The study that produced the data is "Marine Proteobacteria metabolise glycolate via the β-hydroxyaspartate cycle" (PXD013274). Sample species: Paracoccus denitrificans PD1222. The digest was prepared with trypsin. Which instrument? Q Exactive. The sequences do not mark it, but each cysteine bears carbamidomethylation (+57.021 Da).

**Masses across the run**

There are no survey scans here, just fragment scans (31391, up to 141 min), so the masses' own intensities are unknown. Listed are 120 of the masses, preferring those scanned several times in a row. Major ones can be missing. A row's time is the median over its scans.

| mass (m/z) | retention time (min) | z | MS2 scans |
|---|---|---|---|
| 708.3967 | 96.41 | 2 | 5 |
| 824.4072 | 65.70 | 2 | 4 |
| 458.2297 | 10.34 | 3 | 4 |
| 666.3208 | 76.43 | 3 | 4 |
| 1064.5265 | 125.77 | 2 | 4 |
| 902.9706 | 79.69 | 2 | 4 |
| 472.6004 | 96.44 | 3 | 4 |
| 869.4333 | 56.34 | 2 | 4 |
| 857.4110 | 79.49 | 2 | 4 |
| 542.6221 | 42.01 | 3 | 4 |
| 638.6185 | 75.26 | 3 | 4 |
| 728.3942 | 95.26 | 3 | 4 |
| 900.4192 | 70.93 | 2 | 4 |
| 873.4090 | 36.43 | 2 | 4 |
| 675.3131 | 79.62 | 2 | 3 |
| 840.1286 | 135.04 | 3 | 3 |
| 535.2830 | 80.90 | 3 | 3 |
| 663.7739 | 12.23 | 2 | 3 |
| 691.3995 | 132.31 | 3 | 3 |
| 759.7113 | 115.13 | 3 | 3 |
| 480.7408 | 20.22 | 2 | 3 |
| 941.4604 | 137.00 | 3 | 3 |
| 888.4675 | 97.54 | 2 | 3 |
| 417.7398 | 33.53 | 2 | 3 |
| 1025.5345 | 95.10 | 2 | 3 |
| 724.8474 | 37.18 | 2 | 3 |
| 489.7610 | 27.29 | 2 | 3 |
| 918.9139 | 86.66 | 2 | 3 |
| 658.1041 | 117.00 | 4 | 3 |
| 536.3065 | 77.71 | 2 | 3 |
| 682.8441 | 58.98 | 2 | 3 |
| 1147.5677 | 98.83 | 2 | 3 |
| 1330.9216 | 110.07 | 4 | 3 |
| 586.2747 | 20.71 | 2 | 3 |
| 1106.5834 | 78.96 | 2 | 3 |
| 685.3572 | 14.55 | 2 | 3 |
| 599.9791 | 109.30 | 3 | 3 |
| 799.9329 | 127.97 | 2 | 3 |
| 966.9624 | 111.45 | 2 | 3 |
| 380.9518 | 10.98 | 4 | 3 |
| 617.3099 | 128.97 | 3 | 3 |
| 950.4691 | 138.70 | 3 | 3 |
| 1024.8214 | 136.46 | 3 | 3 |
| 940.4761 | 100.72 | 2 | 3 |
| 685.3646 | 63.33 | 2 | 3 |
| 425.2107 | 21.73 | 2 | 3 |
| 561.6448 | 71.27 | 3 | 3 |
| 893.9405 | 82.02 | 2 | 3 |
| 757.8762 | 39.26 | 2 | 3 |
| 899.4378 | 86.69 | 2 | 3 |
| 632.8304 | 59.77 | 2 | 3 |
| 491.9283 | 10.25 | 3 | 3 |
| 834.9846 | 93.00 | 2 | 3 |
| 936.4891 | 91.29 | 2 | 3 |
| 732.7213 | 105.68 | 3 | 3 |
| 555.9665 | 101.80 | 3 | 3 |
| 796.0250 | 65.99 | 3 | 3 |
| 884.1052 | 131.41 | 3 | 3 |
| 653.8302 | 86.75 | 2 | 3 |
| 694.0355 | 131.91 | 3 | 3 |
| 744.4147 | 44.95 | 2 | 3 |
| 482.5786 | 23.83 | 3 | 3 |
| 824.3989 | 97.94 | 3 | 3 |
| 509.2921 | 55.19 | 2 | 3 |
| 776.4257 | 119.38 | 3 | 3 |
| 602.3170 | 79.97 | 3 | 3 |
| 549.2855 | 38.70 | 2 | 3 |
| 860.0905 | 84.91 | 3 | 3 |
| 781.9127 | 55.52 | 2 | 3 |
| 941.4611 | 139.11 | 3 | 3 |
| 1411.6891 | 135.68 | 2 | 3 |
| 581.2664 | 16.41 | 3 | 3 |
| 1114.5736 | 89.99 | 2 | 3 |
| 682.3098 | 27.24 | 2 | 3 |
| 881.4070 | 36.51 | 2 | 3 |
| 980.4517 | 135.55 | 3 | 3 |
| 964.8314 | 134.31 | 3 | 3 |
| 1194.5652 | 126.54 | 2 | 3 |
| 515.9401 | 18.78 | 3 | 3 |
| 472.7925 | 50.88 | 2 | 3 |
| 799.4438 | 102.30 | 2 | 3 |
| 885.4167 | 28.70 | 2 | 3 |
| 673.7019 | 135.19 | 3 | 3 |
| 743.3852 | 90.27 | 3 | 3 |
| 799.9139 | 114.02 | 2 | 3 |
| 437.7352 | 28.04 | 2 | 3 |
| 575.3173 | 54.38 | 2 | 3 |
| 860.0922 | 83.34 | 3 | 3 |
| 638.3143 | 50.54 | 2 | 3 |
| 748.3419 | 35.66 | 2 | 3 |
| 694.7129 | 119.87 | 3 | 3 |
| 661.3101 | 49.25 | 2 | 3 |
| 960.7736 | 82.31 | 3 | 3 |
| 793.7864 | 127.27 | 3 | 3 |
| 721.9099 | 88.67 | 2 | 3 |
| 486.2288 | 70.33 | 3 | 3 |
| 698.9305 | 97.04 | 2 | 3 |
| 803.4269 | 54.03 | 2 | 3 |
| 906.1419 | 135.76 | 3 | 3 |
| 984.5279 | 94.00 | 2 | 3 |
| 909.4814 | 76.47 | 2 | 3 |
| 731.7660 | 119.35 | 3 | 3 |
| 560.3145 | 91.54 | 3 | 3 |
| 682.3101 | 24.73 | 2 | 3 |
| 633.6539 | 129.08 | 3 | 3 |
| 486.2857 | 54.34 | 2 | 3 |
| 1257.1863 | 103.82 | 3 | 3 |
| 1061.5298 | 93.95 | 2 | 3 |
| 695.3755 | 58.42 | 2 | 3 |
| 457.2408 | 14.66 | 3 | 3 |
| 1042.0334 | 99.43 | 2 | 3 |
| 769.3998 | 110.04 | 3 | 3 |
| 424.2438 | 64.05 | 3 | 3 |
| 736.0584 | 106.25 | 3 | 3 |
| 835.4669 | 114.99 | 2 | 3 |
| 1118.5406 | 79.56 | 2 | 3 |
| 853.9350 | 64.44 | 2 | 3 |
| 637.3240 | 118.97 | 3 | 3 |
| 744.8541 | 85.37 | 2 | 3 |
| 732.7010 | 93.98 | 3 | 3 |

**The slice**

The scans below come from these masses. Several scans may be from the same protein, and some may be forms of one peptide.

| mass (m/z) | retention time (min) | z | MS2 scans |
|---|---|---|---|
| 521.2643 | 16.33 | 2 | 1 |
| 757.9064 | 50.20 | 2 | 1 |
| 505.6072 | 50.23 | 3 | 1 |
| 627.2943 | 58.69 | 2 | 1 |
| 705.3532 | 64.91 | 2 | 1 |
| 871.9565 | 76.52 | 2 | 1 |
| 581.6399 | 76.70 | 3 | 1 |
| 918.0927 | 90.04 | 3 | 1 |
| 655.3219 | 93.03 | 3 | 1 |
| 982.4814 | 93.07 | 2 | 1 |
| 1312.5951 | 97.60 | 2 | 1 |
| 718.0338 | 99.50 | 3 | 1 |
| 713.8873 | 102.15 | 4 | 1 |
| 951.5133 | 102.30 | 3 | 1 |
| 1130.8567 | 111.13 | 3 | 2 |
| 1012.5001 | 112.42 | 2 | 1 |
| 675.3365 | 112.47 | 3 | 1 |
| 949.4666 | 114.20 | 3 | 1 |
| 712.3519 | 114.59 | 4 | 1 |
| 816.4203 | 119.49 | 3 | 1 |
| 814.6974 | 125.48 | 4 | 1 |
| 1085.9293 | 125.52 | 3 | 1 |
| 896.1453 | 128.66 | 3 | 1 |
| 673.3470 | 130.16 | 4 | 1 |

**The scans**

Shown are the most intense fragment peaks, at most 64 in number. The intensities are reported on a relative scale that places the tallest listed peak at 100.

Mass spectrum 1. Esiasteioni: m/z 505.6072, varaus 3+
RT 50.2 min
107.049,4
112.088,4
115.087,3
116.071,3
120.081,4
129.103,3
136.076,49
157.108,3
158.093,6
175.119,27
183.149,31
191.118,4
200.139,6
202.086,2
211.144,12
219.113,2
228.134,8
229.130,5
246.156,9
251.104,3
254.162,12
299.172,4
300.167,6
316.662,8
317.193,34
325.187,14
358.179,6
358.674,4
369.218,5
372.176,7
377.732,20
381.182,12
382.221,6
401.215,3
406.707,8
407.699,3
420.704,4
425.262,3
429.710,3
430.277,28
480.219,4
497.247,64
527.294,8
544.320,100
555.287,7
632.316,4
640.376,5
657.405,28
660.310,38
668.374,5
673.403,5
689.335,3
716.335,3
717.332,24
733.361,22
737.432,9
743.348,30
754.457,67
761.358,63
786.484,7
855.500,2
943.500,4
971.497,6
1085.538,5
Peak labels:
  175.119 y1 +R
  246.156 y2 +A
  317.193 y3 +A
  430.277 y4 +L
  544.320 y5 +N
  657.405 y6 +L
  754.457 y7 +P
  377.732 y7²⁺
  855.500 y8 +T
  254.162 b2 +RP
  382.221 b3 +Q
  497.247 b4 +D
  660.310 b5 +Y
  761.358 b6 +T
  381.182 b6²⁺
  429.710 b7²⁺ +P
  971.497 b8 +L
  1085.538 b9 +N
  157.108 y1-H2O
  158.093 y1-NH3
  229.130 y2-NH3
  300.167 y3-NH3
  527.294 y5-NH3
  640.376 y6-NH3
  737.432 y7-NH3
  369.218 y7-NH3²⁺
  480.219 b4-NH3
  743.348 b6-H2O
  372.176 b6-H2O²⁺
  420.704 b7-H2O²⁺
  632.316 a5
  733.361 a6
  943.500 a8
  183.149 int(PL-CO)
  200.139 int(LN-CO)
  211.144 int(PL)
  228.134 int(LN)
  299.172 int(NLA)
  325.187 int(PLN)
  112.088 imm. R-NH3
  136.076 imm. Y
Call: RPQDYTPLNLAAR (confidence 99%)
Protein: Aconitate hydratase (Pden_4301, A1BA21)

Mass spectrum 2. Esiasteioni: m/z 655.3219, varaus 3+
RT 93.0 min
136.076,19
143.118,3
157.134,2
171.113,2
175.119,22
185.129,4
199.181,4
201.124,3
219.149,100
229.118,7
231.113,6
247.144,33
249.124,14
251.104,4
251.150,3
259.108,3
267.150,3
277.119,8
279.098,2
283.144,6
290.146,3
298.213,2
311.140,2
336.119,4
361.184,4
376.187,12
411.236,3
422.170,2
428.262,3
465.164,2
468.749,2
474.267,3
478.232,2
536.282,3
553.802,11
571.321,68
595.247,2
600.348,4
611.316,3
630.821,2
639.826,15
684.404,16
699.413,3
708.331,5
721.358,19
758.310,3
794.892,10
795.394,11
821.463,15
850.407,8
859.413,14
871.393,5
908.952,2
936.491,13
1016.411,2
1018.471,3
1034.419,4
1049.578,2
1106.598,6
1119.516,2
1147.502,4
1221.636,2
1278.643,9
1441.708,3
Peak labels:
  175.119 y1 +R
  290.146 y2 +D
  361.184 y3 +A
  474.267 y4 +L
  571.321 y5 +P
  684.404 y6 +L
  821.463 y7 +H
  411.236 y7²⁺
  936.491 y8 +D
  468.749 y8²⁺
  1049.578 y9 +L
  1106.598 y10 +G
  553.802 y10²⁺
  611.316 y11²⁺ +D
  1278.643 y12 +G
  639.826 y12²⁺
  1441.708 y13 +Y
  721.358 y13²⁺
  794.892 y14²⁺ +F
  859.413 y15²⁺ +E
  908.952 y16²⁺ +V
  247.144 b2 +FV
  376.187 b3 +E
  630.821 y12-H2O²⁺
  850.407 y15-H2O²⁺
  219.149 a2
  143.118 int(GL-CO)
  157.134 int(LA-CO)
  171.113 int(GL)
  185.129 int(LA)
  201.124 int(VE-CO)
  229.118 int(VE)
  249.124 int(EF-CO)
  251.150 int(HL)
  259.108 int(EF-H2O)
  277.119 int(EF)
  283.144 int(FY-CO)
  311.140 int(FY)
  336.119 int(YGD)
  136.076 imm. Y
  795.394 y14²⁺ 13C
Call: FVEFYGDGLDHLPLADR (confidence 99%)
Protein: Aconitate hydratase (Pden_4301, A1BA21)

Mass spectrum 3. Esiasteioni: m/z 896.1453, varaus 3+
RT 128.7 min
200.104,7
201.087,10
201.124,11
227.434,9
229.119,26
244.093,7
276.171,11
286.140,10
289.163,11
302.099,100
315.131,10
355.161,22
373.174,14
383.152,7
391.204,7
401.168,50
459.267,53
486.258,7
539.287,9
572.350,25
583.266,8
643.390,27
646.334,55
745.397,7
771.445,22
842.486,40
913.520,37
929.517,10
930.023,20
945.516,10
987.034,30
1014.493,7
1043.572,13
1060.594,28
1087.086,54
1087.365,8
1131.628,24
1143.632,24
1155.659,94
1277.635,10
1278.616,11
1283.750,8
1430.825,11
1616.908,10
Peak labels:
  646.334 y5
  745.397 y6 +V
  945.516 y8 +SL
  1155.659 y10 +PL
  1283.750 y11 +K
  1430.825 y12 +F
  929.517 y17²⁺
  987.034 y18²⁺ +D
  1043.572 y19²⁺ +I
  1087.086 y20²⁺ +S
  1143.632 y21²⁺ +I
  302.099 b3 +GDE
  401.168 b4 +V
  383.152 b4-H2O
  583.266 b6-H2O
  373.174 a4
  201.124 int(IS)
  229.119 int(EV)
  276.171 int(FK)
  286.140 int(IDG)
  930.023 y17²⁺ 13C
Call: GDEVISIDGLAGEFKPLSLVPCTIR (confidence 99%)
Protein: Aconitate hydratase (Pden_4301, A1BA21)
Probably mixed in: AGWSVGDLNLVEANEAFAAQAIAVNR/3 at m/z 896.12, with y2 289.163, y4 459.267, y5 572.350, y6 643.390, y7 771.445, y8 842.486, y9 913.520, y10 1060.594, y11 1131.628

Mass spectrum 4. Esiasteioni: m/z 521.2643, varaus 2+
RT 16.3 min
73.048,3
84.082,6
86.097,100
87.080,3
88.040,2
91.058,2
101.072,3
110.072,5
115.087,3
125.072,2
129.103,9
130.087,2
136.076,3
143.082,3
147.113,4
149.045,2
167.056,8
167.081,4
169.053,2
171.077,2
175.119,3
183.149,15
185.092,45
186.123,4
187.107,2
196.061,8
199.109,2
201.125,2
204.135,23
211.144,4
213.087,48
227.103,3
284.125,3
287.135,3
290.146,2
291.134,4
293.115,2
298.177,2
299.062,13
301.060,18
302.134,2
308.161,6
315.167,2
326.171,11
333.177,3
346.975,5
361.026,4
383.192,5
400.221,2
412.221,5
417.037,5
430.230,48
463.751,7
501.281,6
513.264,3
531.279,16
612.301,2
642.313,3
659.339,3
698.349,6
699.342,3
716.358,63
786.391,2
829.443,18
Peak labels:
  147.113 y1 +K
  204.135 y2 +G
  333.177 y3 +E
  430.230 y4 +P
  531.279 y5 +T
  659.339 y6 +Q
  716.358 y7 +G
  829.443 y8 +I
  463.751 y9²⁺ +P
  213.087 b2 +DP
  326.171 b3 +I
  383.192 b4 +G
  612.301 b6 +QT
  129.103 y1-H2O
  130.087 y1-NH3
  186.123 y2-H2O
  187.107 y2-NH3
  315.167 y3-H2O
  412.221 y4-H2O
  513.264 y5-H2O
  642.313 y6-NH3
  698.349 y7-H2O
  308.161 b3-H2O
  88.040 a1
  185.092 a2
  298.177 a3
  183.149 int(PI-CO)
  199.109 int(TP)
  211.144 int(PI)
  227.103 int(PE)
  284.125 int(PEG)
  287.135 int(GQT)
  400.221 int(IGQT)
  84.082 imm. K-NH3
  86.097 imm. L/I
  101.072 imm. Q
Call: DPIGQTPEGK (confidence 99%)
Protein: Aconitate hydratase (Pden_4301, A1BA21)

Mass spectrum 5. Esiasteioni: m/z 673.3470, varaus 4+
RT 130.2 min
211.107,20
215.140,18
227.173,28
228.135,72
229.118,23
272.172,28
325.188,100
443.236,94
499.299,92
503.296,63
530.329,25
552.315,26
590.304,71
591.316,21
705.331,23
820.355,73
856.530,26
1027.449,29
Peak labels:
  272.172 y2 +PR
  443.236 y4 +GN
  590.304 y5 +F
  705.331 y6 +D
  820.355 y7 +D
  228.135 b2 +IN
  325.188 b3 +P
  552.315 b5 +LN
  211.107 b2-NH3
  229.118 int(DL)
Call: INPLNPVDLVIDHSVMIDDFGNPR (confidence 90%)
Protein: Aconitate hydratase (Pden_4301, A1BA21)

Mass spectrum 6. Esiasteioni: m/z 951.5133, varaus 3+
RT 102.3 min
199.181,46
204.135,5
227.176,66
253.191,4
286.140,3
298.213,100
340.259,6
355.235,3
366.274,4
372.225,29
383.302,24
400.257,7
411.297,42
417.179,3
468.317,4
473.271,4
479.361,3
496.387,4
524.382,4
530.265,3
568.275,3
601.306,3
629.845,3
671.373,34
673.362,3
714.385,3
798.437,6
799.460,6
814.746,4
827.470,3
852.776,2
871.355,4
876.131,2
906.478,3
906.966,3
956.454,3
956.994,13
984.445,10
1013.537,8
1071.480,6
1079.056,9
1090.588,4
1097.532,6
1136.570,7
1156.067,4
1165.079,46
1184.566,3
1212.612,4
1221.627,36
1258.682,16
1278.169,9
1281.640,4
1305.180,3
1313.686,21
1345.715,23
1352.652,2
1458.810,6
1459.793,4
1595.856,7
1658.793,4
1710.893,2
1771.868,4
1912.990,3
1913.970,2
Peak labels:
  204.135 y2 +GK
  372.225 y4 +PA
  473.271 y5 +T
  671.373 y7 +PT
  1090.588 y11
  1258.682 y13 +PA
  629.845 y13²⁺
  1345.715 y14 +S
  673.362 y14²⁺
  1458.810 y15 +I
  1595.856 y16 +H
  798.437 y16²⁺
  1710.893 y17 +D
  906.478 y18²⁺ +T
  1912.990 y19 +T
  956.994 y19²⁺
  1013.537 y20²⁺ +I
  1079.056 y21²⁺ +M
  1136.570 y22²⁺ +D
  1165.079 y23²⁺ +G
  1221.627 y24²⁺ +L
  1278.169 y25²⁺ +I
  1313.686 y26²⁺ +A
  876.131 y26³⁺
  227.176 b2 +IL
  298.213 b3 +A
  411.297 b4 +I
  524.382 b5 +L
  827.470 b8 +GDM
  1156.067 y23-H2O²⁺
  1212.612 y24-H2O²⁺
  1305.180 y26-NH3²⁺
  199.181 a2
  383.302 a4
  496.387 a5
  286.140 int(LGD)
  355.235 int(AILG)
  417.179 int(LGDM)
Call: ILAILGDMITTDHISPAGSFKPTTPAGK (confidence 99%)
Protein: Aconitate hydratase (Pden_4301, A1BA21)

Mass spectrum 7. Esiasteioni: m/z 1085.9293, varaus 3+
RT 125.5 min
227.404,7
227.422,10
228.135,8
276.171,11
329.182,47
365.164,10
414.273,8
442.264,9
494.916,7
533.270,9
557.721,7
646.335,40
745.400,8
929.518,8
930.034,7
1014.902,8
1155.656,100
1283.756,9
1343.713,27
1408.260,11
Compared with scan 3, the neutral mass is about 569.35 Da heavier. The peaks in common include scan 3's y5, y6, y10, y11 and y17²⁺.
Peak labels:
  646.335 y5
  745.400 y6 +V
  1155.656 y10
  1283.756 y11 +K
  929.518 y17²⁺
  1343.713 y25²⁺
  329.182 b3 +TLN
  442.264 b4 +L
  414.273 a4
  228.135 int(LN)
  276.171 int(FK)
Call: TLNLKGDEVISIDGLAGEFKPLSLVPCTIR (confidence 90%)
Protein: Aconitate hydratase (Pden_4301, A1BA21)

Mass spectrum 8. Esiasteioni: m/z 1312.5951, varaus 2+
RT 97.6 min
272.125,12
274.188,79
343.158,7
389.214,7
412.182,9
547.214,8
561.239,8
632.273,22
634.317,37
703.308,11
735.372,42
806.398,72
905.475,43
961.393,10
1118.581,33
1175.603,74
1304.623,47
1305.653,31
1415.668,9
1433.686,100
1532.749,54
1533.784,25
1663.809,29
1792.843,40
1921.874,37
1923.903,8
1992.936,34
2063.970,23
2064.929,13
Peak labels:
  274.188 y2 +VR
  389.214 y3 +D
  634.317 y6 +SGT
  735.372 y7 +T
  806.398 y8 +A
  905.475 y9 +V
  1118.581 y12 +GGV
  1175.603 y13 +G
  1304.623 y14 +E
  1433.686 y15 +E
  1532.749 y16 +V
  1663.809 y17 +M
  1792.843 y18 +E
  1921.874 y19 +E
  1992.936 y20 +A
  2063.970 y21 +A
  272.125 b3 +GVD
  561.239 b6 +MSA
  632.273 b7 +A
  703.308 b8 +A
  961.393 b10 +EE
  1415.668 y15-H2O
Call: GVDMSAAAEEMVEEGGGVVATSGTDVR (confidence 99%)
Protein: Aconitate hydratase (Pden_4301, A1BA21)

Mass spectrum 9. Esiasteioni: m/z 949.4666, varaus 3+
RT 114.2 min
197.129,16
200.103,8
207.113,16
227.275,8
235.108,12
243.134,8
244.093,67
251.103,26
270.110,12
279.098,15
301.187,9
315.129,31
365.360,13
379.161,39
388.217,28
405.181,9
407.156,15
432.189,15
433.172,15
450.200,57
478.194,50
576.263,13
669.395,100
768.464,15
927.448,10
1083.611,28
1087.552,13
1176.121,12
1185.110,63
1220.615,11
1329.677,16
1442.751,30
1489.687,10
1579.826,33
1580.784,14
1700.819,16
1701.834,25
Peak labels:
  301.187 y3 +GPK
  388.217 y4 +S
  669.395 y7 +PAI
  768.464 y8 +V
  1083.611 y11 +SDI
  1329.677 y13 +DM
  1442.751 y14 +L
  1579.826 y15 +H
  1185.110 y22²⁺
  1220.615 y23²⁺ +A
  244.093 b3 +GAD
  407.156 b4 +Y
  478.194 b5 +A
  1176.121 y22-H2O²⁺
  379.161 a4
  450.200 a5
  197.129 int(PV)
  207.113 int(YA-CO)
  235.108 int(YA)
  251.103 int(DY-CO)
  279.098 int(DY)
  576.263 int(PVYTD)
Call: GADYAPVYTDTLHLDMSDIVPAISGPK (confidence 90%)
Protein: Aconitate hydratase (Pden_4301, A1BA21)

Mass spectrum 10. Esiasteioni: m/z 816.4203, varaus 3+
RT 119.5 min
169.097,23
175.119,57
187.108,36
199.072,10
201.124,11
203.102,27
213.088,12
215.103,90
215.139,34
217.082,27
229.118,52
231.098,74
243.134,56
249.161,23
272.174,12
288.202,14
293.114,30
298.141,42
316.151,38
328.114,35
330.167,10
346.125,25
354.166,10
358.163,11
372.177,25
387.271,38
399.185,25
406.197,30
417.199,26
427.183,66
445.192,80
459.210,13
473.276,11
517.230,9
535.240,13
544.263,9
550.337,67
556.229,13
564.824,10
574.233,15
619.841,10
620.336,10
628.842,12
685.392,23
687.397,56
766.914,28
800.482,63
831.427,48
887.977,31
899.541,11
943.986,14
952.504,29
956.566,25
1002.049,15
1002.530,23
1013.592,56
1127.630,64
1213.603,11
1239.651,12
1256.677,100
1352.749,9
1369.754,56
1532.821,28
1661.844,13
Peak labels:
  175.119 y1 +R
  288.202 y2 +L
  387.271 y3 +V
  550.337 y4 +Y
  687.397 y5 +H
  800.482 y6 +L
  899.541 y7 +V
  956.566 y8 +G
  1013.592 y9 +G
  1127.630 y10 +N
  1256.677 y11 +E
  628.842 y11²⁺
  1369.754 y12 +L
  685.392 y12²⁺
  1532.821 y13 +Y
  766.914 y13²⁺
  1661.844 y14 +E
  831.427 y14²⁺
  887.977 y15²⁺ +I
  952.504 y16²⁺ +E
  1002.049 y17²⁺ +V
  215.103 b2 +VD
  316.151 b3 +T
  445.192 b4 +E
  544.263 b5 +V
  1239.651 y11-NH3
  619.841 y11-H2O²⁺
  620.336 y11-NH3²⁺
  1352.749 y12-NH3
  943.986 y16-NH3²⁺
  298.141 b3-H2O
  427.183 b4-H2O
  187.108 a2
  417.199 a4
  199.072 int(DT-H2O)
  201.124 int(EV-CO)
  203.102 int(TE-CO)
  213.088 int(TE-H2O)
  215.139 int(EI-CO)
  217.082 int(DT)
  229.118 int(EV)
  231.098 int(TE)
  243.134 int(EI)
  293.114 int(EY)
  328.114 int(DTE-H2O)
  330.167 int(TEV)
  346.125 int(DTE)
  354.166 int(EIE-H2O)
  358.163 int(EVE)
  372.177 int(EIE)
  406.197 int(IEY)
  459.210 int(TEVE)
  535.240 int(EIEY)
Call: VDTEVEIEYLENGGVLHYVLR (confidence 99%)
Protein: Aconitate hydratase (Pden_4301, A1BA21)

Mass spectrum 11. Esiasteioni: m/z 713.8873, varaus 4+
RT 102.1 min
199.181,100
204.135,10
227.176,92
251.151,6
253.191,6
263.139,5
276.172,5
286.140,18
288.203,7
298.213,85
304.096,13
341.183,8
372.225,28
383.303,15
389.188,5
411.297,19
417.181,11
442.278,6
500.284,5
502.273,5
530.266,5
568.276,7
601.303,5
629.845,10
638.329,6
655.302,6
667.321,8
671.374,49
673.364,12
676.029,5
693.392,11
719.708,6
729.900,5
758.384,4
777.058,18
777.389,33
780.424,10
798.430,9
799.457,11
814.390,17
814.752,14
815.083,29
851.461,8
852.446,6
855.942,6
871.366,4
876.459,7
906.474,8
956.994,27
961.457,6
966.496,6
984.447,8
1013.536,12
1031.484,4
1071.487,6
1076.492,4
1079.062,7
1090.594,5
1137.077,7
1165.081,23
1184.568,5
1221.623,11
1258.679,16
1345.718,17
Same neutral mass as scan 6, in a different charge state and at about the same time. Shared peaks include scan 6's y14²⁺, y16²⁺, y18²⁺, y19²⁺, y20²⁺, y21²⁺, y23²⁺ and y24²⁺.
Peak labels:
  204.135 y2 +GK
  372.225 y4 +PA
  671.374 y7 +PTT
  1090.594 y11
  1258.679 y13 +PA
  629.845 y13²⁺
  1345.718 y14 +S
  673.364 y14²⁺
  729.900 y15²⁺ +I
  798.430 y16²⁺ +H
  855.942 y17²⁺ +D
  906.474 y18²⁺ +T
  956.994 y19²⁺ +T
  638.329 y19³⁺
  1013.536 y20²⁺ +I
  676.029 y20³⁺
  1079.062 y21²⁺ +M
  719.708 y21³⁺
  1165.081 y23²⁺ +GD
  777.058 y23³⁺
  1221.623 y24²⁺ +L
  814.752 y24³⁺
  852.446 y25³⁺ +I
  227.176 b2 +IL
  298.213 b3 +A
  411.297 b4 +I
  199.181 a2
  383.303 a4
  251.151 int(HI)
  276.172 int(FK)
  286.140 int(LGD)
  304.096 int(GDM)
  417.181 int(LGDM)
  777.389 y23³⁺ 13C
  815.083 y24³⁺ 13C
Call: ILAILGDMITTDHISPAGSFKPTTPAGK (confidence 99%)
Protein: Aconitate hydratase (Pden_4301, A1BA21)

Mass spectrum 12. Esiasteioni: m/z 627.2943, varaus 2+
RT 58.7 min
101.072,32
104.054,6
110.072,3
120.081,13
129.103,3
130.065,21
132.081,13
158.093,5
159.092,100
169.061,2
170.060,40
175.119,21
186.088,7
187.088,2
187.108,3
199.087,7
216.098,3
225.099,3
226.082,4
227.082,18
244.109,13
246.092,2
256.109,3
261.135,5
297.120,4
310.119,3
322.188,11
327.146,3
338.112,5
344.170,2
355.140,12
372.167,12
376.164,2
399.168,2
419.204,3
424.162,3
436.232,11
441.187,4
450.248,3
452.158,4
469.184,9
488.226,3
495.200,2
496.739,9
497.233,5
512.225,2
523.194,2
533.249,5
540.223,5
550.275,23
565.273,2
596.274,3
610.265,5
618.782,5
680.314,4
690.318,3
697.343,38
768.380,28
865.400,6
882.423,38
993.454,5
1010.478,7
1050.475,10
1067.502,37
Peak labels:
  175.119 y1 +R
  322.188 y2 +F
  436.232 y3 +N
  550.275 y4 +N
  697.343 y5 +F
  768.380 y6 +A
  882.423 y7 +N
  1010.478 y8 +Q
  1067.502 y9 +G
  244.109 b2 +WG
  372.167 b3 +Q
  158.093 y1-NH3
  419.204 y3-NH3
  533.249 y4-NH3
  680.314 y5-NH3
  865.400 y7-NH3
  993.454 y8-NH3
  497.233 y8-NH3²⁺
  1050.475 y9-NH3
  355.140 b3-NH3
  469.184 b4-NH3
  540.223 b5-NH3
  344.170 a3
  618.782 precursor-NH3²⁺
  186.088 int(GQ)
  376.164 int(FNN)
  101.072 imm. Q
  120.081 imm. F
  159.092 imm. W
Call: WGQNAFNNFR (confidence 99%)
Protein: Aconitate hydratase (Pden_4301, A1BA21)

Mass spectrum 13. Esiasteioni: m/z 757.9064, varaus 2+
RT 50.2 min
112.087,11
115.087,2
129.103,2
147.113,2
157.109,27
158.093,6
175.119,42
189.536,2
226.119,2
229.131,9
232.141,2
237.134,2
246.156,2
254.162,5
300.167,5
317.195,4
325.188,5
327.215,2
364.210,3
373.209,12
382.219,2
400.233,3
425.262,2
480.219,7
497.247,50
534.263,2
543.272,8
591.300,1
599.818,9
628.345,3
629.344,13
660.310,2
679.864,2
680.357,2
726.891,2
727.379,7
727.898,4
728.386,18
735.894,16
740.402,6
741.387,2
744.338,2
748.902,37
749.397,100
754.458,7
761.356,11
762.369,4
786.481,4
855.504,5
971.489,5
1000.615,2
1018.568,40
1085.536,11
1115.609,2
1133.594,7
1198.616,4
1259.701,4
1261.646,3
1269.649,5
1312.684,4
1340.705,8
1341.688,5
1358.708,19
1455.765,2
Same neutral mass as scan 1, in a different charge state and at about the same time. Shared peaks include scan 1's b6, b8, b9, y1, y2, y3, y7 and y8.
Peak labels:
  175.119 y1 +R
  246.156 y2 +A
  317.195 y3 +A
  754.458 y7
  855.504 y8 +T
  1018.568 y9 +Y
  1133.594 y10 +D
  1261.646 y11 +Q
  1358.708 y12 +P
  679.864 y12²⁺
  254.162 b2 +RP
  382.219 b3 +Q
  497.247 b4 +D
  660.310 b5 +Y
  761.356 b6 +T
  971.489 b8 +PL
  1085.536 b9 +N
  543.272 b9²⁺
  1198.616 b10 +L
  599.818 b10²⁺
  1269.649 b11 +A
  1340.705 b12 +A
  157.109 y1-H2O
  158.093 y1-NH3
  229.131 y2-NH3
  300.167 y3-NH3
  1341.688 y12-NH3
  237.134 b2-NH3
  364.210 b3-H2O
  480.219 b4-NH3
  744.338 b6-NH3
  534.263 b9-H2O²⁺
  591.300 b10-NH3²⁺
  748.902 precursor-H2O²⁺
  749.397 precursor-NH3²⁺
  226.119 int(PQ)
  325.188 int(PLN)
  112.087 imm. R-NH3
Call: RPQDYTPLNLAAR (confidence 99%)
Protein: Aconitate hydratase (Pden_4301, A1BA21)

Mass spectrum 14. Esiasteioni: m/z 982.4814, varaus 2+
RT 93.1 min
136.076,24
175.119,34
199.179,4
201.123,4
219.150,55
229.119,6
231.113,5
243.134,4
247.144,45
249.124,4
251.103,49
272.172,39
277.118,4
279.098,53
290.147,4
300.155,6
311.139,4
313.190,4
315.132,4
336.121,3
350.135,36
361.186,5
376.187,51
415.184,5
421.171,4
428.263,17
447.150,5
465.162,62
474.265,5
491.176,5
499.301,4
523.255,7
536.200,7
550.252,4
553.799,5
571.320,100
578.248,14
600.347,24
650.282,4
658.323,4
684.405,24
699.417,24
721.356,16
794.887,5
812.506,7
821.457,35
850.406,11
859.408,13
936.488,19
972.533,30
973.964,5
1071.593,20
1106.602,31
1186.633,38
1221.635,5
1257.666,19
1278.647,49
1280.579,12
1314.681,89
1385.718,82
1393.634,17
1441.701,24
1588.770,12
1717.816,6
Same neutral mass as scan 2, in a different charge state and at about the same time. Recurring here: that scan's y8, y10, y10²⁺, y12, y13, y13²⁺, y14²⁺ and y15²⁺.
Peak labels:
  175.119 y1 +R
  290.147 y2 +D
  361.186 y3 +A
  474.265 y4 +L
  571.320 y5 +P
  684.405 y6 +L
  821.457 y7 +H
  936.488 y8 +D
  1106.602 y10 +GL
  553.799 y10²⁺
  1221.635 y11 +D
  1278.647 y12 +G
  1441.701 y13 +Y
  721.356 y13²⁺
  1588.770 y14 +F
  794.887 y14²⁺
  1717.816 y15 +E
  859.408 y15²⁺
  247.144 b2 +FV
  376.187 b3 +E
  523.255 b4 +F
  1280.579 b11
  1393.634 b12 +L
  850.406 y15-H2O²⁺
  219.150 a2
  973.964 precursor-NH3²⁺
  201.123 int(VE-CO)
  229.119 int(VE)
  249.124 int(EF-CO)
  277.118 int(EF)
  300.155 int(LAD)
  311.139 int(FY)
  336.121 int(YGD)
  136.076 imm. Y
Call: FVEFYGDGLDHLPLADR (confidence 99%)
Protein: Aconitate hydratase (Pden_4301, A1BA21)

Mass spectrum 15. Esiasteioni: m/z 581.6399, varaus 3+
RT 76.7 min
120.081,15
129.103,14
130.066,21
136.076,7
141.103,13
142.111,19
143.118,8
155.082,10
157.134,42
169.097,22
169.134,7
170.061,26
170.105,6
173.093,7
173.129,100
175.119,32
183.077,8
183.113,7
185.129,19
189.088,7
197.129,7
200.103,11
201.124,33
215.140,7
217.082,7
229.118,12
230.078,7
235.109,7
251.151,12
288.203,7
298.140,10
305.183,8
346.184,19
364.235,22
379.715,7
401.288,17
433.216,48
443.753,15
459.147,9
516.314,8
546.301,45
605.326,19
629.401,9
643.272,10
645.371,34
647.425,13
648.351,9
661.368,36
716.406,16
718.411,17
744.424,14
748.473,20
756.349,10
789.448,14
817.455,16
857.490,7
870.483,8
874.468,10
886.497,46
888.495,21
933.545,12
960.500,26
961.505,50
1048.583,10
Peak labels:
  175.119 y1 +R
  346.184 y3 +GN
  433.216 y4 +S
  546.301 y5 +L
  645.371 y6 +V
  716.406 y7 +A
  817.455 y8 +T
  888.495 y9 +A
  185.129 b2 +AI
  643.272 b6
  756.349 b7 +L
  870.483 y9-H2O
  157.134 a2
  459.147 int(NDND)
Call: AINDNDLVATAVLSGNR (confidence 99%)
Protein: Aconitate hydratase (Pden_4301, A1BA21)
Probably mixed in: LHLPAEPVPAITETVR/3 at m/z 581.67, with b2 251.151, b3 364.235, y5 605.326, b6 661.368, y6 718.411, y7 789.448, b8 857.490, y8 886.497

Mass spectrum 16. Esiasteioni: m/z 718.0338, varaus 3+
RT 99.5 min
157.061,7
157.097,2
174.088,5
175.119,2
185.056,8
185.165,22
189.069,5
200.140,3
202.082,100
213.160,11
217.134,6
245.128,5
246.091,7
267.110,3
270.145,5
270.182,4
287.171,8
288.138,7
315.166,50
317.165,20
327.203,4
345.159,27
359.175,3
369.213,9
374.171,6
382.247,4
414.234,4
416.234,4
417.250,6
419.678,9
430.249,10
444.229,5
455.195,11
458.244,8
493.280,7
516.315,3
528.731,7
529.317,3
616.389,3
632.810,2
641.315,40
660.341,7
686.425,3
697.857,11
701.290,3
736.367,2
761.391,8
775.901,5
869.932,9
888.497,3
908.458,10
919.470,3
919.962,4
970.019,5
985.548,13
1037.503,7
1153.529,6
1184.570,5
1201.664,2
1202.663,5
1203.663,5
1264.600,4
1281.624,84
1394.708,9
Peak labels:
  660.341 y6
  761.391 y7 +T
  908.458 y8 +F
  1037.503 y9 +E
  1184.570 y10 +F
  1281.624 y11 +P
  641.315 y11²⁺
  1394.708 y12 +I
  697.857 y12²⁺
  775.901 y14²⁺ +GV
  869.932 y16²⁺ +GM
  919.470 y17²⁺ +V
  202.082 b2 +SN
  315.166 b3 +L
  414.234 b4 +V
  1264.600 y11-NH3
  185.056 b2-NH3
  174.088 a2
  287.171 a3
  157.097 int(VG)
  185.165 int(LV-CO)
  189.069 int(GM)
  213.160 int(LV)
  217.134 int(PF-CO)
  245.128 int(PF)
  246.091 int(GMG)
  270.182 int(LVG)
  288.138 int(VGM)
  327.203 int(NLV)
  345.159 int(VGMG)
  374.171 int(PFE)
Call: SNLVGMGVIPFEFTGGENRK (confidence 99%)
Protein: Aconitate hydratase (Pden_4301, A1BA21)

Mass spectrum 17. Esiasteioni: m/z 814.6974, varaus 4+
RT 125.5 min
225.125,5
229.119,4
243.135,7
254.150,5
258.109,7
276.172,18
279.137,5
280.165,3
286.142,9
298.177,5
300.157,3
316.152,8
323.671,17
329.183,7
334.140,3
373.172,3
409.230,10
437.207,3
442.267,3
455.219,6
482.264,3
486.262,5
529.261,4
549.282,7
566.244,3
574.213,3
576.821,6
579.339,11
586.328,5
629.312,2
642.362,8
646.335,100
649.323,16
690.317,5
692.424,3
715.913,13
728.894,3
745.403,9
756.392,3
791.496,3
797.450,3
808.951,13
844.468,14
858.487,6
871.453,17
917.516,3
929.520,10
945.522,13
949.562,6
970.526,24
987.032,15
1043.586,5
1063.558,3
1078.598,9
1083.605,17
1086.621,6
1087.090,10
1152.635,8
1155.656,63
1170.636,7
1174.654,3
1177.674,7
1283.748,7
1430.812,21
Same neutral mass as scan 7, at another charge and at about the same time. The peaks in common include that scan's b3, b4, y5, y6, y10, y11 and y17²⁺.
Peak labels:
  549.282 y4
  646.335 y5 +P
  323.671 y5²⁺
  745.403 y6 +V
  858.487 y7 +L
  945.522 y8 +S
  1155.656 y10 +PL
  1283.748 y11 +K
  1430.812 y12 +F
  715.913 y12²⁺
  808.951 y14²⁺ +GE
  844.468 y15²⁺ +A
  929.520 y17²⁺ +GL
  1043.586 y19²⁺ +ID
  1087.090 y20²⁺ +S
  329.183 b3 +TLN
  442.267 b4 +L
  871.453 b8
  970.526 b9 +V
  1083.605 b10 +I
  1170.636 b11 +S
  642.362 b12²⁺ +I
  629.312 y5-NH3
  1152.635 b11-H2O
  576.821 b11-H2O²⁺
  229.119 int(EV)
  258.109 int(AGE)
  276.172 int(FK)
  280.165 int(PLS-H2O)
  286.142 int(IDG)
  298.177 int(PLS)
  316.152 int(SID)
  334.140 int(GEF)
  373.172 int(SIDG)
Call: TLNLKGDEVISIDGLAGEFKPLSLVPCTIR (confidence 99%)
Protein: Aconitate hydratase (Pden_4301, A1BA21)
Probably mixed in: EIETEIDALPGVVESAVIGLPHR/3 at m/z 815.44, with b2 243.135, y3 409.230, y5 579.339, y6 692.424, y9 949.562, y10 1078.598, y11 1177.674

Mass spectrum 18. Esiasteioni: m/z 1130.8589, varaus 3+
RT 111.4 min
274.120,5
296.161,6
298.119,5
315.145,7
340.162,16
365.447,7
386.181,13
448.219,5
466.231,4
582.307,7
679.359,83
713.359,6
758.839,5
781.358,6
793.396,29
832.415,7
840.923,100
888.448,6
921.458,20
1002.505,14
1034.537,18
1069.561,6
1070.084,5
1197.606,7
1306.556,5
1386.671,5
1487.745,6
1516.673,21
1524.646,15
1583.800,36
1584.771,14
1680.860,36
Peak labels:
  582.307 y4
  679.359 y5 +P
  793.396 y6 +N
  921.458 y7 +Q
  1034.537 y8 +I
  1197.606 y9 +Y
  1583.800 y13
  1680.860 y14 +P
  840.923 y14²⁺
  315.145 b2 +WQ
  386.181 b3 +A
  713.359 b6 +VEV
  1524.646 b13
  832.415 y14-NH3²⁺
  298.119 b2-NH3
  296.161 int(PPT)
  340.162 int(QNP)
Call: WQAVEVTDSETYDWPPTSTYIQNPPYFR (confidence 90%)
Protein: Aconitate hydratase (Pden_4301, A1BA21)

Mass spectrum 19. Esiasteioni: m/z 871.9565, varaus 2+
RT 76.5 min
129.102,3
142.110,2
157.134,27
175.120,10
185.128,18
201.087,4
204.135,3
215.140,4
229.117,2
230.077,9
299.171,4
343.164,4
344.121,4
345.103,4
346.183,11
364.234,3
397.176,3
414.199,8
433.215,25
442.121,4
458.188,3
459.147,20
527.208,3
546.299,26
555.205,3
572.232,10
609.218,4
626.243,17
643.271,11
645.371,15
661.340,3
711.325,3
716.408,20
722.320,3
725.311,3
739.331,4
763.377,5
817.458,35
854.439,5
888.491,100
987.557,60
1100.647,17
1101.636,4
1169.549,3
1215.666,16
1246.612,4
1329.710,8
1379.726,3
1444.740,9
The same neutral mass as scan 15, at another charge and at about the same time. The peaks in common include scan 15's y1, y3, y4, y5, y6, y7, y8 and y9.
Peak labels:
  175.120 y1 +R
  346.183 y3 +GN
  433.215 y4 +S
  546.299 y5 +L
  645.371 y6 +V
  716.408 y7 +A
  817.458 y8 +T
  888.491 y9 +A
  987.557 y10 +V
  1100.647 y11 +L
  1215.666 y12 +D
  1329.710 y13 +N
  1444.740 y14 +D
  185.128 b2 +AI
  299.171 b3 +N
  414.199 b4 +D
  643.271 b6 +ND
  397.176 b4-NH3
  626.243 b6-NH3
  739.331 b7-NH3
  1379.726 b14-H2O
  157.134 a2
  229.117 int(DL)
  230.077 int(ND)
  343.164 int(IND)
  344.121 int(NDN)
  345.103 int(DND)
  458.188 int(DNDL)
  459.147 int(NDND)
Call: AINDNDLVATAVLSGNR (confidence 99%)
Protein: Aconitate hydratase (Pden_4301, A1BA21)

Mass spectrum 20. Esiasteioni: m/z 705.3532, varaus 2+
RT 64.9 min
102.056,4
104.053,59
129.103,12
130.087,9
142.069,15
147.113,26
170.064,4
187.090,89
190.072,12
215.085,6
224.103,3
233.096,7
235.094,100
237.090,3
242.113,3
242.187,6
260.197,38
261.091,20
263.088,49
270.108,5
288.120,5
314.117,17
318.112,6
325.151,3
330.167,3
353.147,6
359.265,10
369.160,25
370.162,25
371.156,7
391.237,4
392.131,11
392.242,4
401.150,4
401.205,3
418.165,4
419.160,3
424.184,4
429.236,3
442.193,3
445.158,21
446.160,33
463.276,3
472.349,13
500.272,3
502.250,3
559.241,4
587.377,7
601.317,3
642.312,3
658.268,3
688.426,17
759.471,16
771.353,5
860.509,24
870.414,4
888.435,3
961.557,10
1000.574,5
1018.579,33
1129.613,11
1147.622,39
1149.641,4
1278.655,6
Peak labels:
  147.113 y1 +K
  260.197 y2 +L
  359.265 y3 +V
  472.349 y4 +L
  587.377 y5 +D
  688.426 y6 +T
  860.509 y8 +TA
  961.557 y9 +T
  1018.579 y10 +G
  1147.622 y11 +E
  1278.655 y12 +M
  263.088 b2 +MM
  392.131 b3 +E
  129.103 y1-H2O
  130.087 y1-NH3
  242.187 y2-H2O
  1000.574 y10-H2O
  1129.613 y11-H2O
  235.094 a2
  233.096 int(ME-CO)
  261.091 int(ME)
  270.108 int(EGT-H2O)
  288.120 int(EGT)
  318.112 int(MEG)
  330.167 int(TDL)
  401.205 int(ATDL)
  419.160 int(MEGT)
  429.236 int(TDLV)
  102.056 imm. E
  104.053 imm. M
Call: MMEGTTATDLVLK (confidence 99%)
Protein: Aconitate hydratase (Pden_4301, A1BA21)

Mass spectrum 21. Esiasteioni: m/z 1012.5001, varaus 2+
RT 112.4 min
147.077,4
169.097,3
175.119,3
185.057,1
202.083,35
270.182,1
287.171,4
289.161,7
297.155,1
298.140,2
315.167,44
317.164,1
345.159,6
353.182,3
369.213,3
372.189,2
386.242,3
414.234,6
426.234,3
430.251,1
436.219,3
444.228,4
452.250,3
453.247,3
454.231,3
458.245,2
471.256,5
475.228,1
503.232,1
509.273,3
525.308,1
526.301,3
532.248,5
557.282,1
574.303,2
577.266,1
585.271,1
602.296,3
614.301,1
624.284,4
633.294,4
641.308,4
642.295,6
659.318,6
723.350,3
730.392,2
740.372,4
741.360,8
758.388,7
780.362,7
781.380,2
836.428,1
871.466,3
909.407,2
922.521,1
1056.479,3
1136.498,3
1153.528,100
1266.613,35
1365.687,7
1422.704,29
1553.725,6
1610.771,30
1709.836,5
Compared with scan 16, the neutral mass is about 128.09 Da lighter. The peaks in common include scan 16's b2, b3 and b4. Moved by the same mass: that scan's y6 to 532.248 (y5 here), y7 to 633.294 (y6 here), y8 to 780.362 (y7 here), y9 to 909.407 (y8 here), y10 to 1056.479 (y9 here).
Peak labels:
  175.119 y1 +R
  289.161 y2 +N
  475.228 y4 +GE
  532.248 y5 +G
  633.294 y6 +T
  780.362 y7 +F
  909.407 y8 +E
  1056.479 y9 +F
  1153.528 y10 +P
  577.266 y10²⁺
  1266.613 y11 +I
  1365.687 y12 +V
  1422.704 y13 +G
  1553.725 y14 +M
  1610.771 y15 +G
  1709.836 y16 +V
  202.083 b2 +SN
  315.167 b3 +L
  414.234 b4 +V
  471.256 b5 +G
  602.296 b6 +M
  659.318 b7 +G
  758.388 b8 +V
  871.466 b9 +I
  1136.498 y10-NH3
  185.057 b2-NH3
  297.155 b3-H2O
  298.140 b3-NH3
  453.247 b5-H2O
  454.231 b5-NH3
  585.271 b6-NH3
  641.308 b7-H2O
  642.295 b7-NH3
  740.372 b8-H2O
  741.360 b8-NH3
  287.171 a3
  386.242 a4
  574.303 a6
  730.392 a8
  270.182 int(LVG)
  345.159 int(VGMG)
Call: SNLVGMGVIPFEFTGGENR (confidence 99%)
Protein: Aconitate hydratase (Pden_4301, A1BA21)

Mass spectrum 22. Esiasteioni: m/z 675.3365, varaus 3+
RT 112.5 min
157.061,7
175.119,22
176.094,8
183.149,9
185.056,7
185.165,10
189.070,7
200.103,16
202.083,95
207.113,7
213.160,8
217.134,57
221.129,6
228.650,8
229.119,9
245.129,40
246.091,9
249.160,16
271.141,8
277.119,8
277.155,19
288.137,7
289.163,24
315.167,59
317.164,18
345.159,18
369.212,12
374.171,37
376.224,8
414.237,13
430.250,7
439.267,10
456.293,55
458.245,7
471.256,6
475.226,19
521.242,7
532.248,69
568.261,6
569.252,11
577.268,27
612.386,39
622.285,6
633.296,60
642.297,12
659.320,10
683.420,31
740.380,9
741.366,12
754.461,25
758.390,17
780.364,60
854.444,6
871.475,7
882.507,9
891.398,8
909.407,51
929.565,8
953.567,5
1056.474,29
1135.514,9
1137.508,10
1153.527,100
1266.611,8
Same neutral mass as scan 21, at another charge and at about the same time. The peaks in common include scan 21's y5, y6, y7, y8, y9, y10, y10²⁺ and y11.
Peak labels:
  175.119 y1 +R
  289.163 y2 +N
  475.226 y4 +GE
  532.248 y5 +G
  633.296 y6 +T
  780.364 y7 +F
  909.407 y8 +E
  1056.474 y9 +F
  1153.527 y10 +P
  577.268 y10²⁺
  1266.611 y11 +I
  202.083 b2 +SN
  315.167 b3 +L
  414.237 b4 +V
  471.256 b5 +G
  659.320 b7 +MG
  758.390 b8 +V
  871.475 b9 +I
  891.398 y8-H2O
  1135.514 y10-H2O
  568.261 y10-H2O²⁺
  185.056 b2-NH3
  642.297 b7-NH3
  740.380 b8-H2O
  741.366 b8-NH3
  854.444 b9-NH3
  185.165 int(LV-CO)
  189.070 int(GM)
  213.160 int(LV)
  217.134 int(PF-CO)
  245.129 int(PF)
  246.091 int(GMG)
  277.119 int(FE)
  288.137 int(VGM)
  345.159 int(VGMG)
  374.171 int(PFE)
  521.242 int(PFEF)
  622.285 int(PFEFT)
Call: SNLVGMGVIPFEFTGGENR (confidence 99%)
Protein: Aconitate hydratase (Pden_4301, A1BA21)
Probably mixed in: YLVACSEENAAQLVEAAQAAGVPLAR/4 at m/z 676.10, with b2 277.155, b3 376.224, y4 456.293, y6 612.386, y7 683.420, y8 754.461

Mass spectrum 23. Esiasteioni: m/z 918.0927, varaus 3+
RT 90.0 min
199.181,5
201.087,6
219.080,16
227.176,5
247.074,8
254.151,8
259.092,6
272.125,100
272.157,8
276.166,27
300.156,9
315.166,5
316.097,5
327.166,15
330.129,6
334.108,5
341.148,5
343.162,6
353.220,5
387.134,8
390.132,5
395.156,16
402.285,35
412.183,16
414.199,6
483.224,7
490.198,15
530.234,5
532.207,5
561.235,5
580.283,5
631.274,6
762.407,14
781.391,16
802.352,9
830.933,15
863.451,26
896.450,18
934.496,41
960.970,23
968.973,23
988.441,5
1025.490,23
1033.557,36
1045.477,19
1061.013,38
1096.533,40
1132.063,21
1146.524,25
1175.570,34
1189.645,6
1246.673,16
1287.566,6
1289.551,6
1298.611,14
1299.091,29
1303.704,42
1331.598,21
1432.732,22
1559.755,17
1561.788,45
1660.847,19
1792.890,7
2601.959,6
Against scan 8, this peptide measures about 128.08 Da heavier. Recurring here: scan 8's b3 and b6. Moved by the same mass: scan 8's y6 to 762.407 (y7 here), y7 to 863.451 (y8 here), y8 to 934.496 (y9 here), y9 to 1033.557 (y10 here), y12 to 1246.673 (y13 here).
Peak labels:
  402.285 y3 +VRK
  762.407 y7
  863.451 y8 +T
  934.496 y9 +A
  1033.557 y10 +V
  1189.645 y12 +GV
  1246.673 y13 +G
  1303.704 y14 +G
  1432.732 y15 +E
  1561.788 y16 +E
  781.391 y16²⁺
  1660.847 y17 +V
  830.933 y17²⁺
  896.450 y18²⁺ +M
  960.970 y19²⁺ +E
  1025.490 y20²⁺ +E
  1061.013 y21²⁺ +A
  1096.533 y22²⁺ +A
  1132.063 y23²⁺ +A
  1175.570 y24²⁺ +S
  1298.611 y26²⁺ +DM
  272.125 b3 +GVD
  490.198 b5 +MS
  561.235 b6 +A
  201.087 int(AE)
  219.080 int(MS)
  247.074 int(DM)
  259.092 int(EE)
  316.097 int(DMS-H2O)
  330.129 int(AEE)
  334.108 int(DMS)
  343.162 int(AAAE)
  390.132 int(EEM)
Call: GVDMSAAAEEMVEEGGGVVATSGTDVRK (confidence 90%)
Protein: Aconitate hydratase (Pden_4301, A1BA21)

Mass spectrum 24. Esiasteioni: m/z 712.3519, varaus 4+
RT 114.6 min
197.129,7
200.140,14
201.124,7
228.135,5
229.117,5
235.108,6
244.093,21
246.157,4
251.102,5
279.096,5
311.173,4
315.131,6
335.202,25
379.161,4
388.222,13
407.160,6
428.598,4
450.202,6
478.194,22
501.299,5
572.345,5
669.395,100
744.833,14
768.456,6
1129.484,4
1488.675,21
Same neutral mass as scan 9, in a different charge state and at about the same time. Recurring here: that scan's b3, b4, b5, y4, y7 and y8.
Peak labels:
  388.222 y4
  501.299 y5 +I
  572.345 y6 +A
  669.395 y7 +P
  335.202 y7²⁺
  768.456 y8 +V
  244.093 b3 +GAD
  407.160 b4 +Y
  478.194 b5 +A
  379.161 a4
  450.202 a5
  197.129 int(PV)
  201.124 int(IS)
  229.117 int(LD)
  235.108 int(YA)
Call: GADYAPVYTDTLHLDMSDIVPAISGPK (confidence 90%)
Protein: Aconitate hydratase (Pden_4301, A1BA21)

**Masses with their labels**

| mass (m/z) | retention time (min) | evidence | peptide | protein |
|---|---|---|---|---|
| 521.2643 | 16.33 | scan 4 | DPIGQTPEGK | Aconitate hydratase (A1BA21) |
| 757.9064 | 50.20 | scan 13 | RPQDYTPLNLAAR | Aconitate hydratase (A1BA21) |
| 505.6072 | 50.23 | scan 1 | RPQDYTPLNLAAR | Aconitate hydratase (A1BA21) |
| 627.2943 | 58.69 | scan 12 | WGQNAFNNFR | Aconitate hydratase (A1BA21) |
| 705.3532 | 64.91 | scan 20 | MMEGTTATDLVLK | Aconitate hydratase (A1BA21) |
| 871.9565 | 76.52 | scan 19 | AINDNDLVATAVLSGNR | Aconitate hydratase (A1BA21) |
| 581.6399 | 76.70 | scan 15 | AINDNDLVATAVLSGNR | Aconitate hydratase (A1BA21) |
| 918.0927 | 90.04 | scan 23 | GVDMSAAAEEMVEEGGGVVATSGTDVRK | Aconitate hydratase (A1BA21) |
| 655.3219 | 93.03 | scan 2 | FVEFYGDGLDHLPLADR | Aconitate hydratase (A1BA21) |
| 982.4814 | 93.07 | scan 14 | FVEFYGDGLDHLPLADR | Aconitate hydratase (A1BA21) |
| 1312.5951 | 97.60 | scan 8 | GVDMSAAAEEMVEEGGGVVATSGTDVR | Aconitate hydratase (A1BA21) |
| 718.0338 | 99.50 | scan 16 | SNLVGMGVIPFEFTGGENRK | Aconitate hydratase (A1BA21) |
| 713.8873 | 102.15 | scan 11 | ILAILGDMITTDHISPAGSFKPTTPAGK | Aconitate hydratase (A1BA21) |
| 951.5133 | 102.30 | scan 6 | ILAILGDMITTDHISPAGSFKPTTPAGK | Aconitate hydratase (A1BA21) |
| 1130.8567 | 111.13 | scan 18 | WQAVEVTDSETYDWPPTSTYIQNPPYFR | Aconitate hydratase (A1BA21) |
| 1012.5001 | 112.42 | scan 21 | SNLVGMGVIPFEFTGGENR | Aconitate hydratase (A1BA21) |
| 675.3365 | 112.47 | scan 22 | SNLVGMGVIPFEFTGGENR | Aconitate hydratase (A1BA21) |
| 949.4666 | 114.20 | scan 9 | GADYAPVYTDTLHLDMSDIVPAISGPK | Aconitate hydratase (A1BA21) |
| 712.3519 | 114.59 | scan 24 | GADYAPVYTDTLHLDMSDIVPAISGPK | Aconitate hydratase (A1BA21) |
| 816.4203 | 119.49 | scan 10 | VDTEVEIEYLENGGVLHYVLR | Aconitate hydratase (A1BA21) |
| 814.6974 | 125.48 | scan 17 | TLNLKGDEVISIDGLAGEFKPLSLVPCTIR | Aconitate hydratase (A1BA21) |
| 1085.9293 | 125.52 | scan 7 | TLNLKGDEVISIDGLAGEFKPLSLVPCTIR | Aconitate hydratase (A1BA21) |
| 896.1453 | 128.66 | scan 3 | GDEVISIDGLAGEFKPLSLVPCTIR | Aconitate hydratase (A1BA21) |
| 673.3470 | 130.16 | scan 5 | INPLNPVDLVIDHSVMIDDFGNPR | Aconitate hydratase (A1BA21) |

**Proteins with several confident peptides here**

- Scans 1, 2, 3, 4, 5, 6, 7, 8, 9, 10, 11, 12, 13, 14, 15, 16, 17, 18, 19, 20, 21, 22, 23 and 24: 17 peptides of Aconitate hydratase (Pden_4301, A1BA21). These scans cover residues 123-146, 168-177, 265-277, 291-307, 359-398, 409-436, 544-560, 597-606, 647-674, 691-718, 830-879 and 894-914 of its 919 residues.